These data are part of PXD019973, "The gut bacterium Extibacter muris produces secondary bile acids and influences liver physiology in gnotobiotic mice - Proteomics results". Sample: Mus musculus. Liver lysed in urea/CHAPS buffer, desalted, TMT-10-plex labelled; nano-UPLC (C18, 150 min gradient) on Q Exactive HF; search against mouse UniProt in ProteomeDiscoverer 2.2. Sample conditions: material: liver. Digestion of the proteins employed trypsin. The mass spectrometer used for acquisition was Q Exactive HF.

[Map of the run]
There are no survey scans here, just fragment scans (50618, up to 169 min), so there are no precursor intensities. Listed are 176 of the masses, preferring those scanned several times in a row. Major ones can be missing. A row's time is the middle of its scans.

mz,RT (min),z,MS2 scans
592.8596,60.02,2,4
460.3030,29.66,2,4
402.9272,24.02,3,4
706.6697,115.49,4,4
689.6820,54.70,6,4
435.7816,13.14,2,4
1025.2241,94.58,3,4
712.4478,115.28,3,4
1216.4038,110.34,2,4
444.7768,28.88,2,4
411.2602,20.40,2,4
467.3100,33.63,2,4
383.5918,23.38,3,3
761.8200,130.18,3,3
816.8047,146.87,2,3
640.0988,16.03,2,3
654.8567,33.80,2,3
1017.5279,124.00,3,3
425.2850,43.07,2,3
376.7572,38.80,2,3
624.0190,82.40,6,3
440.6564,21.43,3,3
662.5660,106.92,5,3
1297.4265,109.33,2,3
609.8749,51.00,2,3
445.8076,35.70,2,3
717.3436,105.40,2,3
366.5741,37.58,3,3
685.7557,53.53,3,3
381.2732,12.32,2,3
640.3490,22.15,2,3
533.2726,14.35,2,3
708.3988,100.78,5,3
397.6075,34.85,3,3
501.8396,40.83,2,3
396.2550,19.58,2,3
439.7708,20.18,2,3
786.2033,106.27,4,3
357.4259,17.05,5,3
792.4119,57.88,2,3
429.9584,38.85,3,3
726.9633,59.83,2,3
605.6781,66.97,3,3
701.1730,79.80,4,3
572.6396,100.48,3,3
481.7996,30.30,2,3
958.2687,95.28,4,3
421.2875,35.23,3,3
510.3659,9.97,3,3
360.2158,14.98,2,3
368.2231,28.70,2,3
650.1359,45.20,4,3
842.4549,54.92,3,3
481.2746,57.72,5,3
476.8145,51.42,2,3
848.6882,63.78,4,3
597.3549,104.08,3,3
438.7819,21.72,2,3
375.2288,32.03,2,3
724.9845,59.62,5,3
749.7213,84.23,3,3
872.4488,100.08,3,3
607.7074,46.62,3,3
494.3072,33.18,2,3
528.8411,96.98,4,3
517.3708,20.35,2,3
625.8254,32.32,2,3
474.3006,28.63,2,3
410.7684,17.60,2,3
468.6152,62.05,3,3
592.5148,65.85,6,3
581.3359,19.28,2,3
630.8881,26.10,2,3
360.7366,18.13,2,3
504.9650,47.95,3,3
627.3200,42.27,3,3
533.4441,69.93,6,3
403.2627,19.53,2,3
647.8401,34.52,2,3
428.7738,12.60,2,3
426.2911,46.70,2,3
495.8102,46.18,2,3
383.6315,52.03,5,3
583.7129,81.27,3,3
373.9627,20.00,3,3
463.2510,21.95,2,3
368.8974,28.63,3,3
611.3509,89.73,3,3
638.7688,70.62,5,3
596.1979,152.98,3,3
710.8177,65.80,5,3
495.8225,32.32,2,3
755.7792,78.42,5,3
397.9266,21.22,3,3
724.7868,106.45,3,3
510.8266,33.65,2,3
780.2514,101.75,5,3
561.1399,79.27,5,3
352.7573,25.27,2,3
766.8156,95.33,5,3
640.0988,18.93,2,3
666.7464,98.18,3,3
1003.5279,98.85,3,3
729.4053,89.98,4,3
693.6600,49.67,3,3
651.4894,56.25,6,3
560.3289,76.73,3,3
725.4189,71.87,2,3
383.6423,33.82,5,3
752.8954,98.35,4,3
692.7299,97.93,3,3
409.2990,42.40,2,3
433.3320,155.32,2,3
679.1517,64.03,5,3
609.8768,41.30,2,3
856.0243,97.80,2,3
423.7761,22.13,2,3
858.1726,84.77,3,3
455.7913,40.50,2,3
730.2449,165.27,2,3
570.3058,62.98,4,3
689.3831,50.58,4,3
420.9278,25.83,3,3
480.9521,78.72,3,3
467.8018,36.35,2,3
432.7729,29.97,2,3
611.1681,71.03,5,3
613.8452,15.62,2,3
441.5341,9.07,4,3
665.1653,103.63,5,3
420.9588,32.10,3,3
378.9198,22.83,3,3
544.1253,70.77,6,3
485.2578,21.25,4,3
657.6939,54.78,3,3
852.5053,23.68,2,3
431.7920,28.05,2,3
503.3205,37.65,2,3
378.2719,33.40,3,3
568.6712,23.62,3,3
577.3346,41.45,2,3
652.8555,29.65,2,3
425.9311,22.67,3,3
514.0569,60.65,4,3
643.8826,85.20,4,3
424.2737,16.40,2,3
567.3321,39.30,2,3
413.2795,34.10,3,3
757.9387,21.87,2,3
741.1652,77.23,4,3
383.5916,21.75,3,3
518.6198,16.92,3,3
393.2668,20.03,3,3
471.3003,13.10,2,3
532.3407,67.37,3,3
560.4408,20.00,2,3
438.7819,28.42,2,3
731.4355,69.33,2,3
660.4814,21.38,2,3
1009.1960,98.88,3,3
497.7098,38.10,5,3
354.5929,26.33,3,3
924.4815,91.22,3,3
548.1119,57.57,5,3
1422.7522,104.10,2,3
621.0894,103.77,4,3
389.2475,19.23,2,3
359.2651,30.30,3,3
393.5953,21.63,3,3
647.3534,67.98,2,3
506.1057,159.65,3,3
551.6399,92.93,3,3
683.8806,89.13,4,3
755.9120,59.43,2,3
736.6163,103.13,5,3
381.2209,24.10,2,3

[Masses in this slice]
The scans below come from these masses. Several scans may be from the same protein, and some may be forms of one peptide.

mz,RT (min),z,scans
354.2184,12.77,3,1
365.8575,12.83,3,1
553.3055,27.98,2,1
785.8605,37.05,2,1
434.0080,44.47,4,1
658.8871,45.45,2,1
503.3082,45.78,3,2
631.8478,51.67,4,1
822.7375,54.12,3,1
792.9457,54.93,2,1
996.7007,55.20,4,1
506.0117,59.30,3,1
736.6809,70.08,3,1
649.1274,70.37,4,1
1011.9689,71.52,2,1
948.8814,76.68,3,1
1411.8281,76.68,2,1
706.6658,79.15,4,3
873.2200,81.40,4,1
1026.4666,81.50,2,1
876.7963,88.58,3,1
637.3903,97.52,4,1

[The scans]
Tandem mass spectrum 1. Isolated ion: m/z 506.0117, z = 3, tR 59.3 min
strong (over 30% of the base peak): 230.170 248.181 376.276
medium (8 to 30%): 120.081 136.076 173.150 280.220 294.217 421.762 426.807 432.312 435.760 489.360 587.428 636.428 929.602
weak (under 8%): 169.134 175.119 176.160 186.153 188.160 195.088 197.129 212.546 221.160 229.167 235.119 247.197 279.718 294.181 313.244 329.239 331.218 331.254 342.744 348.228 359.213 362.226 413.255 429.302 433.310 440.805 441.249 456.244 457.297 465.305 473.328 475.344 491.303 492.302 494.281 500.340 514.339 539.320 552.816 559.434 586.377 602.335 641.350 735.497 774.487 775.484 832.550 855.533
Candidate: [+229.1629]-K[+229.1629]PPVFLK[+229.1629]
Reliability: near certain, 99%
Protein: Oxaloacetate tautomerase Fahd2a, mitochondrial (Fahd2a, Q3TC72)
Peaks accounted for: immonium F at 120.081, whole tag at 230.170, int. PPV at 294.181, b1(2+) at 294.217, b2(2+) at 342.744, y1 at 376.276, b4(2+) at 440.805, int. PPVF at 441.249, y6(2+) at 465.305, y2 at 489.360, precursor-17(3+) at 500.340, b5(2+) at 514.339, a1 at 559.434, b1 at 587.428, y3 at 636.428, y4 at 735.497, y5 at 832.550, y6 at 929.602

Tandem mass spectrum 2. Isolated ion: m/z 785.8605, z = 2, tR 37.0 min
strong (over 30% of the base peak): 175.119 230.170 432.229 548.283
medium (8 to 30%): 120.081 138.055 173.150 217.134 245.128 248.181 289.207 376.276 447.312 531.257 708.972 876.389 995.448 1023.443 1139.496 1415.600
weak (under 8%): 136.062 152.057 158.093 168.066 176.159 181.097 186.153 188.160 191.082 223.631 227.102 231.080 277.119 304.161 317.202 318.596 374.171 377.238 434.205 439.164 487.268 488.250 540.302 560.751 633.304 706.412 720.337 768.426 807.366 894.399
Candidate: [+229.1629]-SDSGGSSSEPFER
Reliability: near certain, 99%
Protein: Protein PRRC2A (Prrc2a, Q7TSC1)
Peaks accounted for: immonium F at 120.081, y1-17 at 158.093, y1 at 175.119, int. PF-28 at 217.134, int. EP at 227.102, whole tag at 230.170, int. PF at 245.128, int. FE at 277.119, a1 at 289.207, y2 at 304.161, b1 at 317.202, y6-17(2+) at 374.171, b2 at 432.229, y3-17 at 434.205, y4-17 at 531.257, y4 at 548.283, b5 at 633.304, b6 at 720.337, b7 at 807.366, b8-18 at 876.389, b8 at 894.399, y9 at 995.448, b9 at 1023.443, y11 at 1139.496

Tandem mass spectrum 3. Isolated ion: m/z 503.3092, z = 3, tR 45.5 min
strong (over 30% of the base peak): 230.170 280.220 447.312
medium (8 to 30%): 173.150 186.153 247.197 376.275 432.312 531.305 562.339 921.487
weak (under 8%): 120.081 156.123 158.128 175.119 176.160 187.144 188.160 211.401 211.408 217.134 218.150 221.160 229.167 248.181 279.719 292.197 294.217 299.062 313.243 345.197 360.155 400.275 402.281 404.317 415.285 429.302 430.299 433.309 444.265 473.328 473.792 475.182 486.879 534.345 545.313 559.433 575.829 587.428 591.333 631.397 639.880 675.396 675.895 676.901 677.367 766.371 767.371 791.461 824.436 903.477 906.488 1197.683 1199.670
Candidate: [+229.1629]-K[+229.1629]PFDDAK[+229.1629]
Reliability: near certain, 99%
Protein: Glutathione S-transferase A3 (Gsta3, P30115)
Peaks accounted for: immonium F at 120.081, whole tag at 230.170, b1(2+) at 294.217, int. PFD at 360.155, y1 at 376.275, y2-18 at 429.302, y2 at 447.312, b4(2+) at 473.792, int. PFDD at 475.182, b5(2+) at 531.305, y3-17 at 545.313, a1 at 559.433, y3 at 562.339, b1 at 587.428, y4 at 677.367, y5 at 824.436, y6-18 at 903.477, y6 at 921.487

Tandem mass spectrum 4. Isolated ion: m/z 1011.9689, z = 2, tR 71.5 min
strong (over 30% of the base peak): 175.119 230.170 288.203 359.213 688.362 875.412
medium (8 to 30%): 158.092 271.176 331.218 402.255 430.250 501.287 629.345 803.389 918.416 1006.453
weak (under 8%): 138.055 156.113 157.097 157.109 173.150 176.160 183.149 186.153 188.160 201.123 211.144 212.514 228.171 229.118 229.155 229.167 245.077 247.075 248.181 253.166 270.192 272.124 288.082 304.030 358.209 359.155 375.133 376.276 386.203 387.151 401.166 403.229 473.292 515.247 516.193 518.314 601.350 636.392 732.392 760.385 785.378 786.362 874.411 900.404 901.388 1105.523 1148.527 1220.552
Candidate: [+229.1629]-EAAQMDMVN[+0.9840]DGVEDLR
Reliability: near certain, 99%
Protein: Glutathione S-transferase P 1 (Gstp1, P19157)
Peaks accounted for: int. GV at 157.097, y1-18 at 157.109, y1-17 at 158.092, y1 at 175.119, int. VE-28 at 201.123, int. VE at 229.118, whole tag at 230.170, int. ED at 245.077, int. MD at 247.075, y2-18 at 270.192, y2-17 at 271.176, int. DGV at 272.124, int. N[+0.9840]DG at 288.082, y2 at 288.203, a1 at 331.218, b1 at 359.213, int. QMD at 375.133, y3-17 at 386.203, int. VN[+0.9840]DG at 387.151, int. DGVE at 401.166, a2 at 402.255, y3 at 403.229, b2 at 430.250, a3 at 473.292, b3 at 501.287, y4-17 at 515.247, a4 at 601.350, b4 at 629.345, y6 at 688.362, a5 at 732.392, b5 at 760.385, y7-18 at 785.378, y7-17 at 786.362, y7 at 803.389, b6 at 875.412, y8-18 at 900.404, y8-17 at 901.388, y8 at 918.416, b7 at 1006.453, b8 at 1105.523, y10 at 1148.527, b9 at 1220.552

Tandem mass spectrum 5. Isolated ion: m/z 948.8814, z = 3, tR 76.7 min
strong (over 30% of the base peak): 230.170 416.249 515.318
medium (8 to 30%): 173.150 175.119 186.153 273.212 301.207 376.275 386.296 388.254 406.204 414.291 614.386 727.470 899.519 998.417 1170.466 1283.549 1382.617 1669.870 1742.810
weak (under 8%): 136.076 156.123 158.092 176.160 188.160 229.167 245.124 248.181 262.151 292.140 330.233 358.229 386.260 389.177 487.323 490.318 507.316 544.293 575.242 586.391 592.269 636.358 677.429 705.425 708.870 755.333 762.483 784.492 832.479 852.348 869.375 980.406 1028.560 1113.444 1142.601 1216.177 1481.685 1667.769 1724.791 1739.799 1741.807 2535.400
Candidate: [+229.1629]-ALPGHLK[+229.1629]PFETLLSQNQGGK[+229.1629] + a sodium ion in place of a proton (+21.982 Da) (site open)
Reliability: toss-up, 40%
Protein: Glutathione S-transferase P 1 (Gstp1, P19157) (or a close relative), if the peptide is right
Peaks accounted for: whole tag at 230.170, a1 at 273.212, b1 at 301.207, y1 at 376.275, a2 at 386.296, b2 at 414.291, y3 at 490.318, a5 at 677.429, b5 at 705.425, y18(2+) at 1216.177, y13 at 1669.870

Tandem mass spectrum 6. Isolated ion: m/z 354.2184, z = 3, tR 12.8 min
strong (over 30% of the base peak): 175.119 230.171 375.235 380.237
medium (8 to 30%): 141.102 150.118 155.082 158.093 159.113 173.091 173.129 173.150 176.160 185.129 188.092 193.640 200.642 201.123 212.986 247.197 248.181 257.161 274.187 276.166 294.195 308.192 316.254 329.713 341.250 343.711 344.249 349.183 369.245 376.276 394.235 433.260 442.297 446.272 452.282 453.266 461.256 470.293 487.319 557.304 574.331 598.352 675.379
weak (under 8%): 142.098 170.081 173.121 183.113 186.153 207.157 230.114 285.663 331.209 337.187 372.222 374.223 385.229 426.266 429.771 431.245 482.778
Candidate: [+229.1629]-RTQATVR
Reliability: near certain, 99%
Protein: Cell adhesion molecule CEACAM1 (Ceacam1, P31809)
Peaks accounted for: y1-17 at 158.093, y1 at 175.119, b1(2+) at 193.640, whole tag at 230.171, y2-17 at 257.161, y2 at 274.187, b3(2+) at 308.192, b4(2+) at 343.711, y3 at 375.235, b5-18(2+) at 385.229, b5(2+) at 394.235, y4 at 446.272, b2-17 at 470.293, b2 at 487.319, y5-17 at 557.304, y5 at 574.331, b3-17 at 598.352, y6 at 675.379

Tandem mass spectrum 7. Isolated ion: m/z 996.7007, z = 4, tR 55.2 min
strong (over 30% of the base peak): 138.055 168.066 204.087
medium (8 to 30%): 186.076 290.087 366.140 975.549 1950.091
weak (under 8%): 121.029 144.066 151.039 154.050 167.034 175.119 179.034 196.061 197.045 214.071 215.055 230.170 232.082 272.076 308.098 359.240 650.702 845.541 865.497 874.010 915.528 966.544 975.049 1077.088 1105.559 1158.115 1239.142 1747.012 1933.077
Candidate: [+229.1629]-GN[+2236.7623]TTAIDK[+229.1629]EIAR
Reliability: very likely, 90%
Protein: Cell adhesion molecule CEACAM1 (Ceacam1, P31809)
Peaks accounted for: HexNAc fragment oxonium at 138.055, HexNAc fragment oxonium at 144.066, HexNAc-2H2O oxonium at 168.066, y1 at 175.119, HexNAc-H2O oxonium at 186.076, HexNAc oxonium at 204.087, whole tag at 230.170, NeuGc-H2O oxonium at 290.087, NeuGc oxonium at 308.098, y3 at 359.240, HexHexNAc oxonium at 366.140, Y1(3+) at 650.702, y5 at 845.541, Y0(2+) at 874.010, Y1(2+) at 975.549, Y2(2+) at 1077.088, Y3(2+) at 1158.115, Y4(2+) at 1239.142, Y0 at 1747.012, Y1 at 1950.091

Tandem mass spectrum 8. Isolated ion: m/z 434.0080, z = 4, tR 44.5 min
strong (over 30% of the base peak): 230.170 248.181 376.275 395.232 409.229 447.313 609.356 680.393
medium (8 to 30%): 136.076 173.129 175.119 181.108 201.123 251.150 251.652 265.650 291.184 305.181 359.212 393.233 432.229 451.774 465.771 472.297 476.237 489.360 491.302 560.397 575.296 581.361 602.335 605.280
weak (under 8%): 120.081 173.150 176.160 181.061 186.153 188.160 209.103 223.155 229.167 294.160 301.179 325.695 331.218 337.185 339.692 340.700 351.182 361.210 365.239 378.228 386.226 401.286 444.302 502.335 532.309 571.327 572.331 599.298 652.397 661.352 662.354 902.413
Candidate: [+229.1629]-ELHAHLLAQDK[+229.1629]
Reliability: near certain, 99%
Protein: Carnitine O-palmitoyltransferase 2, mitochondrial (Cpt2, P52825)
Peaks accounted for: whole tag at 230.170, y3-18(2+) at 301.179, b3(2+) at 305.181, a1 at 331.218, b4(2+) at 340.700, b1 at 359.212, y1 at 376.275, b5(2+) at 409.229, a2 at 444.302, b6(2+) at 465.771, b2 at 472.297, y2 at 491.302, a3 at 581.361, y3-17 at 602.335, b3 at 609.356, a4 at 652.397, b4 at 680.393

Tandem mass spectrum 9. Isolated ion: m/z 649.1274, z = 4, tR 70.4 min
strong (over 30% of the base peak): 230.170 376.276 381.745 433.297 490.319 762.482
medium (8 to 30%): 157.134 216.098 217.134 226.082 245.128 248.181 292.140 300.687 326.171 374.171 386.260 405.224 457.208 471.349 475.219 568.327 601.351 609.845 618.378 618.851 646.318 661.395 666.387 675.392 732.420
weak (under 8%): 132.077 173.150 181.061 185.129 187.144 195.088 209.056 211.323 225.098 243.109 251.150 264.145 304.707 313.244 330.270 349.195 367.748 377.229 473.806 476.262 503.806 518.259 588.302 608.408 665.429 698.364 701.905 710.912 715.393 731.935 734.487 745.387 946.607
Candidate: ALPGHLK[+229.1629]PFETLLSQNQGGK[+229.1629]
Reliability: very likely, 90%
Protein: Glutathione S-transferase P 1 (Gstp1, P19157) (or a close relative)
Peaks accounted for: a2 at 157.134, b2 at 185.129, whole tag at 230.170, int. QGG at 243.109, int. PGH at 292.140, int. PFE at 374.171, y1 at 376.276, int. LPGH at 405.224, y2 at 433.297, b7(2+) at 473.806, int. PFET at 475.219, b5 at 476.262, y3 at 490.319, int. PFETL at 588.302, y4-17 at 601.351, int. HLK[+229.1629] at 608.408, y4 at 618.378, int. GHLK[+229.1629] at 665.429, b11-18(2+) at 701.905, b11(2+) at 710.912, y5-17 at 715.393, y5 at 732.420, int. PGHLK[+229.1629] at 762.482, b7 at 946.607

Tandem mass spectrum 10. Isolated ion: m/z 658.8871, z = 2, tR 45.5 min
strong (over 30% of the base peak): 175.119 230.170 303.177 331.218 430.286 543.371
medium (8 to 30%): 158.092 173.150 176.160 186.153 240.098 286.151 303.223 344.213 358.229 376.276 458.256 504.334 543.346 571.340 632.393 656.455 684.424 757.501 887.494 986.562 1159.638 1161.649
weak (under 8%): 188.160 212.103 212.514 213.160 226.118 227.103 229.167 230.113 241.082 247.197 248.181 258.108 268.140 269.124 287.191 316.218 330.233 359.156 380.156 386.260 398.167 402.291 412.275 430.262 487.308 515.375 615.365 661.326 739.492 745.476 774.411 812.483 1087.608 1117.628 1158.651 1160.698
Candidate: [+229.1629]-TVIITQEQR
Reliability: very likely, 90%
Protein: Phosphoenolpyruvate carboxykinase, cytosolic [GTP] (Pck1, Q9Z2V4)
Peaks accounted for: y1-17 at 158.092, y1 at 175.119, int. TQ-18 at 212.103, int. VI at 213.160, int. TQ at 230.113, whole tag at 230.170, int. QE-18 at 240.098, int. QE at 258.108, y2-17 at 286.151, y2 at 303.177, a1 at 303.223, b1 at 331.218, int. TQE at 359.156, a2 at 402.291, b2-18 at 412.275, b2 at 430.286, a3 at 515.375, b3 at 543.371, b4 at 656.455, y5 at 661.326, b5-18 at 739.492, b5 at 757.501, y6 at 774.411, y7 at 887.494, y8 at 986.562
Probably mixed in: [+229.1629]-NNLIQQK[+229.1629] (2+), giving y1 at 376.276, b2 at 458.256, y2 at 504.334, b3 at 571.340, y3 at 632.393, b4 at 684.424, y4 at 745.476, b5 at 812.483

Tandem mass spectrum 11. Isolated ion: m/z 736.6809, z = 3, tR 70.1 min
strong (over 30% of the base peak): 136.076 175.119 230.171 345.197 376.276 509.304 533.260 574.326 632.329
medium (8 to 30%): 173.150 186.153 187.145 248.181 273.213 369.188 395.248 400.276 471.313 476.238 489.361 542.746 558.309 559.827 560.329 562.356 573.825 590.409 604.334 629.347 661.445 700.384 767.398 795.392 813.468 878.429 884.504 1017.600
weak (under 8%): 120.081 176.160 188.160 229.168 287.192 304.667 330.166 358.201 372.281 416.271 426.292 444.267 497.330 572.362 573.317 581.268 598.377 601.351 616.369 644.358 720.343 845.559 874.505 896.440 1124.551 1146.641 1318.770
Candidate: [+229.1629]-DMGVYTLDMTDENYRR
Reliability: near certain, 99%
Protein: Cell adhesion molecule CEACAM1 (Ceacam1, P31809)
Peaks accounted for: immonium Y at 136.076, y1 at 175.119, whole tag at 230.171, y4(2+) at 304.667, int. TLD at 330.166, b1 at 345.197, y5(2+) at 369.188, b2 at 476.238, b3 at 533.260, y8(2+) at 542.746, a4 at 604.334, b4 at 632.329, y5-17 at 720.343, a5 at 767.398, b5 at 795.392, b6-18 at 878.429, b6 at 896.440, b8 at 1124.551

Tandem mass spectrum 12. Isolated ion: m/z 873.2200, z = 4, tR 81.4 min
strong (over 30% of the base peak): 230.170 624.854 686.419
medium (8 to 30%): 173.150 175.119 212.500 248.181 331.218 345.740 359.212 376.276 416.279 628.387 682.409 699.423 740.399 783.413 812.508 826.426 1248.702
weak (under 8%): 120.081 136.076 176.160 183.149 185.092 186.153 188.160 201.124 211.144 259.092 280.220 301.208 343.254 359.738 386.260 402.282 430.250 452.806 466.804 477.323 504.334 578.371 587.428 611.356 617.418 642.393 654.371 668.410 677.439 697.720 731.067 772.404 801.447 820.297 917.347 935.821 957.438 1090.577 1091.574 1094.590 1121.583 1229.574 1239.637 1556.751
Candidate: [+229.1629]-K[+229.1629]MLTGSGDPK[+229.1629]EEEEEELVDPLTTVR
Reliability: near certain, 99%
Protein: Cytochrome b-c1 complex subunit 6, mitochondrial (Uqcrh, P99028)
Peaks accounted for: y1 at 175.119, int. PL-28 at 183.149, int. TV at 201.124, int. PL at 211.144, whole tag at 230.170, int. EE at 259.092, b2(2+) at 359.738, b3(2+) at 416.279, b4(2+) at 466.804, b1 at 587.428, b11(3+) at 611.356, b8(2+) at 624.854, b12(3+) at 654.371, y6-18 at 668.410, y6 at 686.419, b14(3+) at 740.399, b15(3+) at 783.413, y7 at 801.447, b16(3+) at 826.426, y17(2+) at 1121.583, b8 at 1248.702

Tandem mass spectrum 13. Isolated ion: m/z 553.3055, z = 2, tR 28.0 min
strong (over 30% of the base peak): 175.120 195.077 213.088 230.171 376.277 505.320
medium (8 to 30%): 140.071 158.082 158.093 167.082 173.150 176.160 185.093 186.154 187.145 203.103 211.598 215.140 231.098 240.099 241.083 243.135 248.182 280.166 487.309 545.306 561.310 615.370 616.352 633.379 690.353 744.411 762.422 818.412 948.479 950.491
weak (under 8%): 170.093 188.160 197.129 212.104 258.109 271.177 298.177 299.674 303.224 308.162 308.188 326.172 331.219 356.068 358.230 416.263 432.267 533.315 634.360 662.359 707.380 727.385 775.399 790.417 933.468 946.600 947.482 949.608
Candidate: [+229.1629]-TTEEQLR
Reliability: near certain, 99%
Protein: Nucleoprotein TPR (Tpr, F6ZDS4)
Peaks accounted for: y1-17 at 158.093, y1 at 175.120, whole tag at 230.171, y2-17 at 271.177, a1 at 303.224, b1 at 331.219, y3 at 416.263, b2 at 432.267, a3 at 533.315, y4 at 545.306, b3 at 561.310, a4 at 662.359, b4 at 690.353, y6 at 775.399, a5 at 790.417, b5 at 818.412

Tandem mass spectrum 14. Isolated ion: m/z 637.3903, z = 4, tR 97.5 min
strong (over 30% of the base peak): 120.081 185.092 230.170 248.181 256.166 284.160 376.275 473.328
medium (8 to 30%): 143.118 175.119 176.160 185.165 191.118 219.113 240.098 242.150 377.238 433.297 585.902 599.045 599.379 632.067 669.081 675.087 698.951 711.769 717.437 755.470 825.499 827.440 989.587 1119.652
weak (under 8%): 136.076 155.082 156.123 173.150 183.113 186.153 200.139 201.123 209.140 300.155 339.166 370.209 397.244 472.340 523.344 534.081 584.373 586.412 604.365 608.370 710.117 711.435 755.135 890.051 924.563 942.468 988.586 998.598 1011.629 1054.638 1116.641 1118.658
Candidate: [+42.0106]-AAVLQQVLERPELNK[+229.1629]LPK[+229.1629]
Reliability: near certain, 99%
Protein: Nucleoprotein TPR (Tpr, F6ZDS4)
Peaks accounted for: b2 at 185.092, whole tag at 230.170, a3 at 256.166, b3 at 284.160, int. LQQ at 370.209, y1 at 376.275, b4 at 397.244, y4(2+) at 472.340, y2 at 473.328, y6(2+) at 585.902, y3 at 586.412, y11(3+) at 599.045, y11(3+) iso1 at 599.379, y12(3+) at 632.067, y8(2+) at 698.951, y14(3+) at 717.437, y15(3+) at 755.135, y13(2+) at 1011.629

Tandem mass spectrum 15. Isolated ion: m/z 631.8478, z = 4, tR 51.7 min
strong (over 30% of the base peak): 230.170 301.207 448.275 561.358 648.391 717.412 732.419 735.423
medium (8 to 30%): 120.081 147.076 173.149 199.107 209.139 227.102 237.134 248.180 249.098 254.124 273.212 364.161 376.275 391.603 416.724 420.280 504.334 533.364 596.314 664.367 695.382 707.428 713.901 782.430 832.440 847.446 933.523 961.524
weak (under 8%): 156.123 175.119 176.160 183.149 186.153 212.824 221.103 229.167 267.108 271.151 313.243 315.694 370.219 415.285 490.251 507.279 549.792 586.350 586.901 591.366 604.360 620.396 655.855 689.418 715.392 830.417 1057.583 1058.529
Candidate: [+229.1629]-AFLSSPEHVNRPIN[+0.9840]GNGK[+229.1629]Q
Reliability: very likely, 95%
Protein: Glutathione S-transferase P 1 (Gstp1, P19157) (or a close relative)
Peaks accounted for: immonium F at 120.081, y1 at 147.076, int. PE-28 at 199.107, int. HV-28 at 209.139, int. PE at 227.102, whole tag at 230.170, int. HV at 237.134, int. EH-18 at 249.098, int. EH at 267.108, int. NR at 271.151, a1 at 273.212, b1 at 301.207, int. PEH at 364.161, int. VNR at 370.219, int. GK[+229.1629] at 415.285, a2 at 420.280, b2 at 448.275, y2 at 504.334, int. HVNR at 507.279, a3 at 533.364, b8(2+) at 549.792, b3 at 561.358, int. GNGK[+229.1629] at 586.350, a4 at 620.396, b4 at 648.391, y10-17(2+) at 655.855, y10(2+) at 664.367, a5 at 707.428, y11(2+) at 713.901, y5-17 at 715.392, b5-18 at 717.412, y5 at 732.419, b5 at 735.423, y12(2+) at 782.430, y6-17 at 830.417, y6 at 847.446, a7 at 933.523, b7 at 961.524, y8 at 1057.583

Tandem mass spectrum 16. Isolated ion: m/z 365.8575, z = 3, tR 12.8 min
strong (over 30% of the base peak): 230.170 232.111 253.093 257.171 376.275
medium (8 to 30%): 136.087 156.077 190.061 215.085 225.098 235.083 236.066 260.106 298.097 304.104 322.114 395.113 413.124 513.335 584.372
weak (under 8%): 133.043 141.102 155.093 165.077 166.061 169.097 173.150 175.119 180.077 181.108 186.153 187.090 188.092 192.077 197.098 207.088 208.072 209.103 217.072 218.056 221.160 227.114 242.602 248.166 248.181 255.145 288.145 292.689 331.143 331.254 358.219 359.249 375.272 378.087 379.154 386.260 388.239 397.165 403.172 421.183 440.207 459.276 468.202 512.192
Candidate: DHC[+57.0215]VAHK[+229.1629]
Reliability: very likely, 95%
Protein: Cytochrome b-c1 complex subunit 6, mitochondrial (Uqcrh, P99028)
Peaks accounted for: immonium C(cam) at 133.043, int. AH-28 at 181.108, int. AH at 209.103, a2 at 225.098, whole tag at 230.170, int. C[+57.0215]V-28 at 232.111, b2-18 at 235.083, b2 at 253.093, y2(2+) at 257.171, int. C[+57.0215]V at 260.106, y3(2+) at 292.689, int. HC[+57.0215] at 298.097, int. C[+57.0215]VA at 331.143, y1-17 at 359.249, y1 at 376.275, b3-18 at 395.113, int. HC[+57.0215]V at 397.165, b3 at 413.124, int. HC[+57.0215]VA at 468.202, b4 at 512.192, y2 at 513.335, y3 at 584.372

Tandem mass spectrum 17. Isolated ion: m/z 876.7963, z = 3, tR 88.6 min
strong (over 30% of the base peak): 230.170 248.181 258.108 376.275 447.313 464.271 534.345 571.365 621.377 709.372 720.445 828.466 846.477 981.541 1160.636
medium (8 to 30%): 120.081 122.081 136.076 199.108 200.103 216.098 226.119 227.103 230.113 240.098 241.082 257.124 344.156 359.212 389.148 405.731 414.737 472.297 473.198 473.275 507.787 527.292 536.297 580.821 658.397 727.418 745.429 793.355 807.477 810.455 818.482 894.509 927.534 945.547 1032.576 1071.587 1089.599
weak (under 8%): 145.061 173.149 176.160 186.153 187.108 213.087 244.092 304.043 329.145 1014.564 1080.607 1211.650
Candidate: [+229.1629]-ELVSSTVSGAQEMVSSSVSSAK[+229.1629]
Reliability: near certain, 99%
Protein: Perilipin-3 (Plin3, Q9DBG5)
Peaks accounted for: int. SG at 145.061, int. VS at 187.108, int. AQ at 200.103, int. SGA at 216.098, int. QE-28 at 230.113, whole tag at 230.170, int. QE-18 at 240.098, int. GAQ at 257.124, int. QE at 258.108, int. AQE at 329.145, int. SGAQ at 344.156, b1 at 359.212, y1 at 376.275, int. QEM at 389.148, y2 at 447.313, b2 at 472.297, y3 at 534.345, b3 at 571.365, y4 at 621.377, b4 at 658.397, y5 at 720.445, b5-18 at 727.418, b5 at 745.429, y6 at 807.477, a6 at 818.482, b6-18 at 828.466, b6 at 846.477, y7 at 894.509, b7-18 at 927.534, b7 at 945.547, y8 at 981.541, b8-18 at 1014.564, b8 at 1032.576, b9-18 at 1071.587, y9 at 1080.607, b9 at 1089.599, b10 at 1160.636, y10 at 1211.650

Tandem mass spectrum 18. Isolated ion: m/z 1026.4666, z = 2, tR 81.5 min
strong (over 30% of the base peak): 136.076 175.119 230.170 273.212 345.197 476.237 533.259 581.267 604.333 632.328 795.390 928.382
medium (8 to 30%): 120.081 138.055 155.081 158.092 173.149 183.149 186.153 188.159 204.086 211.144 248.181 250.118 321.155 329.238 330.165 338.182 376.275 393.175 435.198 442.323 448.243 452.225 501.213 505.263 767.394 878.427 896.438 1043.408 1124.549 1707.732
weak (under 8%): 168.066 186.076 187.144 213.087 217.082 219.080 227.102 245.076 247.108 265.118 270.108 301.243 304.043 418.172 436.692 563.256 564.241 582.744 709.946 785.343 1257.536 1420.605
Against scan 11, the neutral mass is about 156.10 Da lighter. Shared peaks include scan 11's b1, b2, b3, b4, b5, b6, b8 and y1.
Candidate: [+229.1629]-DMGVYTLDMTDENYR
Reliability: near certain, 99%
Protein: Cell adhesion molecule CEACAM1 (Ceacam1, P31809)
Peaks accounted for: immonium Y at 136.076, y1-17 at 158.092, y1 at 175.119, int. TD at 217.082, whole tag at 230.170, int. DE at 245.076, int. YT-18 at 247.108, int. YT at 265.118, y2-17 at 321.155, int. TLD at 330.165, y2 at 338.182, b1 at 345.197, y3-17 at 435.198, a2 at 448.243, y3 at 452.225, b2 at 476.237, a3 at 505.263, b3 at 533.259, y4-18 at 563.256, y4-17 at 564.241, y4 at 581.267, a4 at 604.333, b4 at 632.328, a5 at 767.394, b5 at 795.390, b6-18 at 878.427, b6 at 896.438, y7 at 928.382, y8 at 1043.408, b8 at 1124.549, y10 at 1257.536, y11 at 1420.605, y14 at 1707.732

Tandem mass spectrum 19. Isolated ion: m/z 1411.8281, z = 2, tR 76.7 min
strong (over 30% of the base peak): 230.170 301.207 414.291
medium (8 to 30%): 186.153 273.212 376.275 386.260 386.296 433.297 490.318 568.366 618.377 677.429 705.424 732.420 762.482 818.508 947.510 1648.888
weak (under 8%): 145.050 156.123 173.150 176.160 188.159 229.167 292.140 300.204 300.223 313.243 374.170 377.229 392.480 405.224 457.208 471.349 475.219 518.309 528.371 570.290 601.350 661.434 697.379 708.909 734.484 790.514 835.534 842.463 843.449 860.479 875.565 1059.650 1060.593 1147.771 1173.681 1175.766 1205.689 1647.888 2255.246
Relative to scan 9, this peptide measures about 229.16 Da heavier. Recurring here: scan 9's y1, y2, y3, y4 and y5. Moved by the same mass: that scan's b2 to 414.291, b5 to 705.424, b7 to 1175.766.
Candidate: [+229.1629]-ALPGHLK[+229.1629]PFETLLSQNQGGK[+229.1629]
Reliability: near certain, 99%
Protein: Glutathione S-transferase P 1 (Gstp1, P19157) (or a close relative)
Peaks accounted for: whole tag at 230.170, a1 at 273.212, int. PGH at 292.140, b1 at 301.207, int. PFE at 374.170, y1 at 376.275, a2 at 386.296, int. LPGH at 405.224, b2 at 414.291, y2 at 433.297, int. LK[+229.1629] at 471.349, int. PFET at 475.219, y3 at 490.318, b4 at 568.366, y4-17 at 601.350, y4 at 618.377, a5 at 677.429, b5 at 705.424, y5 at 732.420, int. PGHLK[+229.1629] at 762.482, a6 at 790.514, b6 at 818.508, y6-17 at 843.449, y6 at 860.479, y7 at 947.510, y8 at 1060.593, a7 at 1147.771, y9 at 1173.681, b7 at 1175.766, y13 at 1647.888, y13 iso1 at 1648.888

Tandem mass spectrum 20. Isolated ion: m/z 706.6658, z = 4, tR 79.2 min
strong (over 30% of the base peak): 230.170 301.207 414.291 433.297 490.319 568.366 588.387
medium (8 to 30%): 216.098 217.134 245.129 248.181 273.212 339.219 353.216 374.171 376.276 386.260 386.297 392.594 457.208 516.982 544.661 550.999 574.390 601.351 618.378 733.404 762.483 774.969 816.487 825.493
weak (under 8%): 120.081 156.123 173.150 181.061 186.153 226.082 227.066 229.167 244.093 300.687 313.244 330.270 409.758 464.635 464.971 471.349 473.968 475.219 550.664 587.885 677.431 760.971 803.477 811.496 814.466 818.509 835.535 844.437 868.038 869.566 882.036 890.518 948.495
Compared with scan 19, the neutral mass is about 0.99 Da heavier. Shared peaks include that scan's b1, b2, b4, b6, y1, y2, y3 and y4. Shifted by that mass: that scan's y5 to 733.404, y7 to 948.495.
Candidate: [+229.1629]-ALPGHLK[+229.1629]PFETLLSQN[+0.9840]QGGK[+229.1629]
Reliability: near certain, 98%
Protein: Glutathione S-transferase P 1 (Gstp1, P19157) (or a close relative)
Peaks accounted for: immonium F at 120.081, int. SQ at 216.098, int. PF-28 at 217.134, whole tag at 230.170, int. QN[+0.9840] at 244.093, int. PF at 245.129, a1 at 273.212, b1 at 301.207, b5(2+) at 353.216, int. PFE at 374.171, y1 at 376.276, a2 at 386.297, b7(3+) at 392.594, b6(2+) at 409.758, b2 at 414.291, y2 at 433.297, int. LK[+229.1629] at 471.349, b9(3+) at 473.968, int. PFET at 475.219, y3 at 490.319, b10(3+) at 516.982, b11(3+) at 550.664, b11(3+) iso1 at 550.999, b4 at 568.366, b7(2+) at 588.387, y4-17 at 601.351, y4 at 618.378, y5 at 733.404, int. PGHLK[+229.1629] at 762.483, b10(2+) at 774.969, b11-18(2+) at 816.487, b6 at 818.509, b11(2+) at 825.493, y6-17 at 844.437, b12(2+) at 882.036, y7 at 948.495

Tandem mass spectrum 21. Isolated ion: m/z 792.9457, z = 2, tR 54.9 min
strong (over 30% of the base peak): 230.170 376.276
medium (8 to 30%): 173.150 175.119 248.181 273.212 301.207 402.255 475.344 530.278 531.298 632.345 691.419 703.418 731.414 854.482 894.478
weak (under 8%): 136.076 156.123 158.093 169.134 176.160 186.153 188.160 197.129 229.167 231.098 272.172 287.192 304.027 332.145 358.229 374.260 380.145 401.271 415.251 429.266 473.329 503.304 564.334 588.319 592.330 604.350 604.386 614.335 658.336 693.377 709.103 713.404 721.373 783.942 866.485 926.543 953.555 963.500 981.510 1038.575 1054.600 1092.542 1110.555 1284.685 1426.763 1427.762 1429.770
Candidate: [+229.1629]-ATETVYSEVK[+229.1629]
Reliability: near certain, 99%
Protein: Cell adhesion molecule CEACAM1 (Ceacam1, P31809) (or a close relative)
Peaks accounted for: immonium Y at 136.076, whole tag at 230.170, int. TE at 231.098, a1 at 273.212, b1 at 301.207, int. TET at 332.145, a2 at 374.260, y1 at 376.276, int. YSE at 380.145, b2 at 402.255, y2 at 475.344, a3 at 503.304, b3 at 531.298, y8(2+) at 592.330, a4 at 604.350, y3 at 604.386, b4-18 at 614.335, b4 at 632.345, y4 at 691.419, a5 at 703.418, b5-18 at 713.404, b5 at 731.414, precursor-18(2+) at 783.942, y5 at 854.482, a6 at 866.485, b6 at 894.478, y6 at 953.555, b7-18 at 963.500, b7 at 981.510, y7 at 1054.600, b8-18 at 1092.542, b8 at 1110.555, y9 at 1284.685

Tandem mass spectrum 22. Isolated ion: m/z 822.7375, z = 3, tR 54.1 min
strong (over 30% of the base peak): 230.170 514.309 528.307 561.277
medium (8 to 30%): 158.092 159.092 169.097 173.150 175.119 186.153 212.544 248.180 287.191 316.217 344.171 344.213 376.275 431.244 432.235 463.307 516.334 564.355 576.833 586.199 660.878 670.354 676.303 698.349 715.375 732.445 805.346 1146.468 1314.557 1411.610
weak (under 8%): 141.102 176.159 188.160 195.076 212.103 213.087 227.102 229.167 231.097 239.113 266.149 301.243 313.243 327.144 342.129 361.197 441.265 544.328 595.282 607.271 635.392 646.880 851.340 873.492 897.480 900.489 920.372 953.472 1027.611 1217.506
Candidate: [+229.1629]-GGPPC[+57.0215]K[+229.1629]PPAPEDEDEAWR
Reliability: very likely, 90%
Protein: Protein PRRC2A (Prrc2a, Q7TSC1)
Peaks accounted for: int. PA-28 at 141.102, y1-17 at 158.092, immonium W at 159.092, int. PA at 169.097, y1 at 175.119, int. PE at 227.102, whole tag at 230.170, int. PPA at 266.149, b1 at 287.191, a2 at 316.217, int. PED at 342.129, y2-17 at 344.171, b2 at 344.213, y2 at 361.197, y3 at 432.235, b3 at 441.265, b6(2+) at 528.307, y4 at 561.277, b7(2+) at 576.833, int. PEDED at 586.199, int. PPAPED at 607.271, b9(2+) at 660.878, a5 at 670.354, y5 at 676.303, b5 at 698.349, y6 at 805.346, y7 at 920.372, b14(2+) at 953.472, y9 at 1146.468, y10 at 1217.506, y11 at 1314.557, y12 at 1411.610

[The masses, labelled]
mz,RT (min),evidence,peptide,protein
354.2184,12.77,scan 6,[+229.1629]-RTQATVR,Ceacam1
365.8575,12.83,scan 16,DHC[+57.0215]VAHK[+229.1629],Uqcrh
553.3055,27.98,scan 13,[+229.1629]-TTEEQLR,Tpr
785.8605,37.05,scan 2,[+229.1629]-SDSGGSSSEPFER,Prrc2a
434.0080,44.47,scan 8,[+229.1629]-ELHAHLLAQDK[+229.1629],Cpt2
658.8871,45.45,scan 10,[+229.1629]-TVIITQEQR,Pck1
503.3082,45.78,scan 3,[+229.1629]-K[+229.1629]PFDDAK[+229.1629],Gsta3
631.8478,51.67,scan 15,[+229.1629]-AFLSSPEHVNRPIN[+0.9840]GNGK[+229.1629]Q,Gstp1 (or a close relative)
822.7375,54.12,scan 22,[+229.1629]-GGPPC[+57.0215]K[+229.1629]PPAPEDEDEAWR,Prrc2a
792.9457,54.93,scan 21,[+229.1629]-ATETVYSEVK[+229.1629],Ceacam1 (or a close relative)
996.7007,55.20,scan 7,[+229.1629]-GN[+2236.7623]TTAIDK[+229.1629]EIAR,Ceacam1
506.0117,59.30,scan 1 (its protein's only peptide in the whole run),[+229.1629]-K[+229.1629]PPVFLK[+229.1629],Fahd2a (rests on one peptide)
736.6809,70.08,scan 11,[+229.1629]-DMGVYTLDMTDENYRR,Ceacam1
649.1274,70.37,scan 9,ALPGHLK[+229.1629]PFETLLSQNQGGK[+229.1629],Gstp1 (or a close relative)
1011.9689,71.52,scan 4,[+229.1629]-EAAQMDMVN[+0.9840]DGVEDLR,Gstp1
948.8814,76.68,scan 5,"[+229.1629]-ALPGHLK[+229.1629]PFETLLSQNQGGK[+229.1629], carrying a sodium ion in place of a proton (+21.982 Da) at an undetermined site (only a guess)","Gstp1 (or a close relative), if the peptide is right"
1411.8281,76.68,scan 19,[+229.1629]-ALPGHLK[+229.1629]PFETLLSQNQGGK[+229.1629],Gstp1 (or a close relative)
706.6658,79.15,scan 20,[+229.1629]-ALPGHLK[+229.1629]PFETLLSQN[+0.9840]QGGK[+229.1629],Gstp1 (or a close relative)
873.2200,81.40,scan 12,[+229.1629]-K[+229.1629]MLTGSGDPK[+229.1629]EEEEEELVDPLTTVR,Uqcrh
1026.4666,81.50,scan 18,[+229.1629]-DMGVYTLDMTDENYR,Ceacam1
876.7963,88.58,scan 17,[+229.1629]-ELVSSTVSGAQEMVSSSVSSAK[+229.1629],Plin3
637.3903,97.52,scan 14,[+42.0106]-AAVLQQVLERPELNK[+229.1629]LPK[+229.1629],Tpr

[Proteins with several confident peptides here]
- Scans 2 and 22: 2 peptides of Protein PRRC2A (Prrc2a, Q7TSC1). These scans cover residues 431-448 and 759-771 of its 2158 residues.
- Scans 4, 9, 15, 19 and 20: 3 peptides of Glutathione S-transferase P 1 (Gstp1, P19157). These scans cover residues 86-101, 122-141 and 192-210 of its 210 residues. 2 of the peptides could also come from a close relative. Scan 5 may belong here too.
- Scans 6, 7, 11, 18 and 21: 5 peptides of Cell adhesion molecule CEACAM1 (Ceacam1, P31809). These scans cover residues 70-81, 116-137 and 510-519 of its 521 residues. 1 of the peptides could also come from a close relative.
- Scans 12 and 16: 2 peptides of Cytochrome b-c1 complex subunit 6, mitochondrial (Uqcrh, P99028). These scans cover residues 8-32 and 77-83 of its 89 residues.
- Scans 13 and 14: 2 peptides of Nucleoprotein TPR (Tpr, F6ZDS4). These scans cover residues 76-93 and 1610-1616 of its 2431 residues.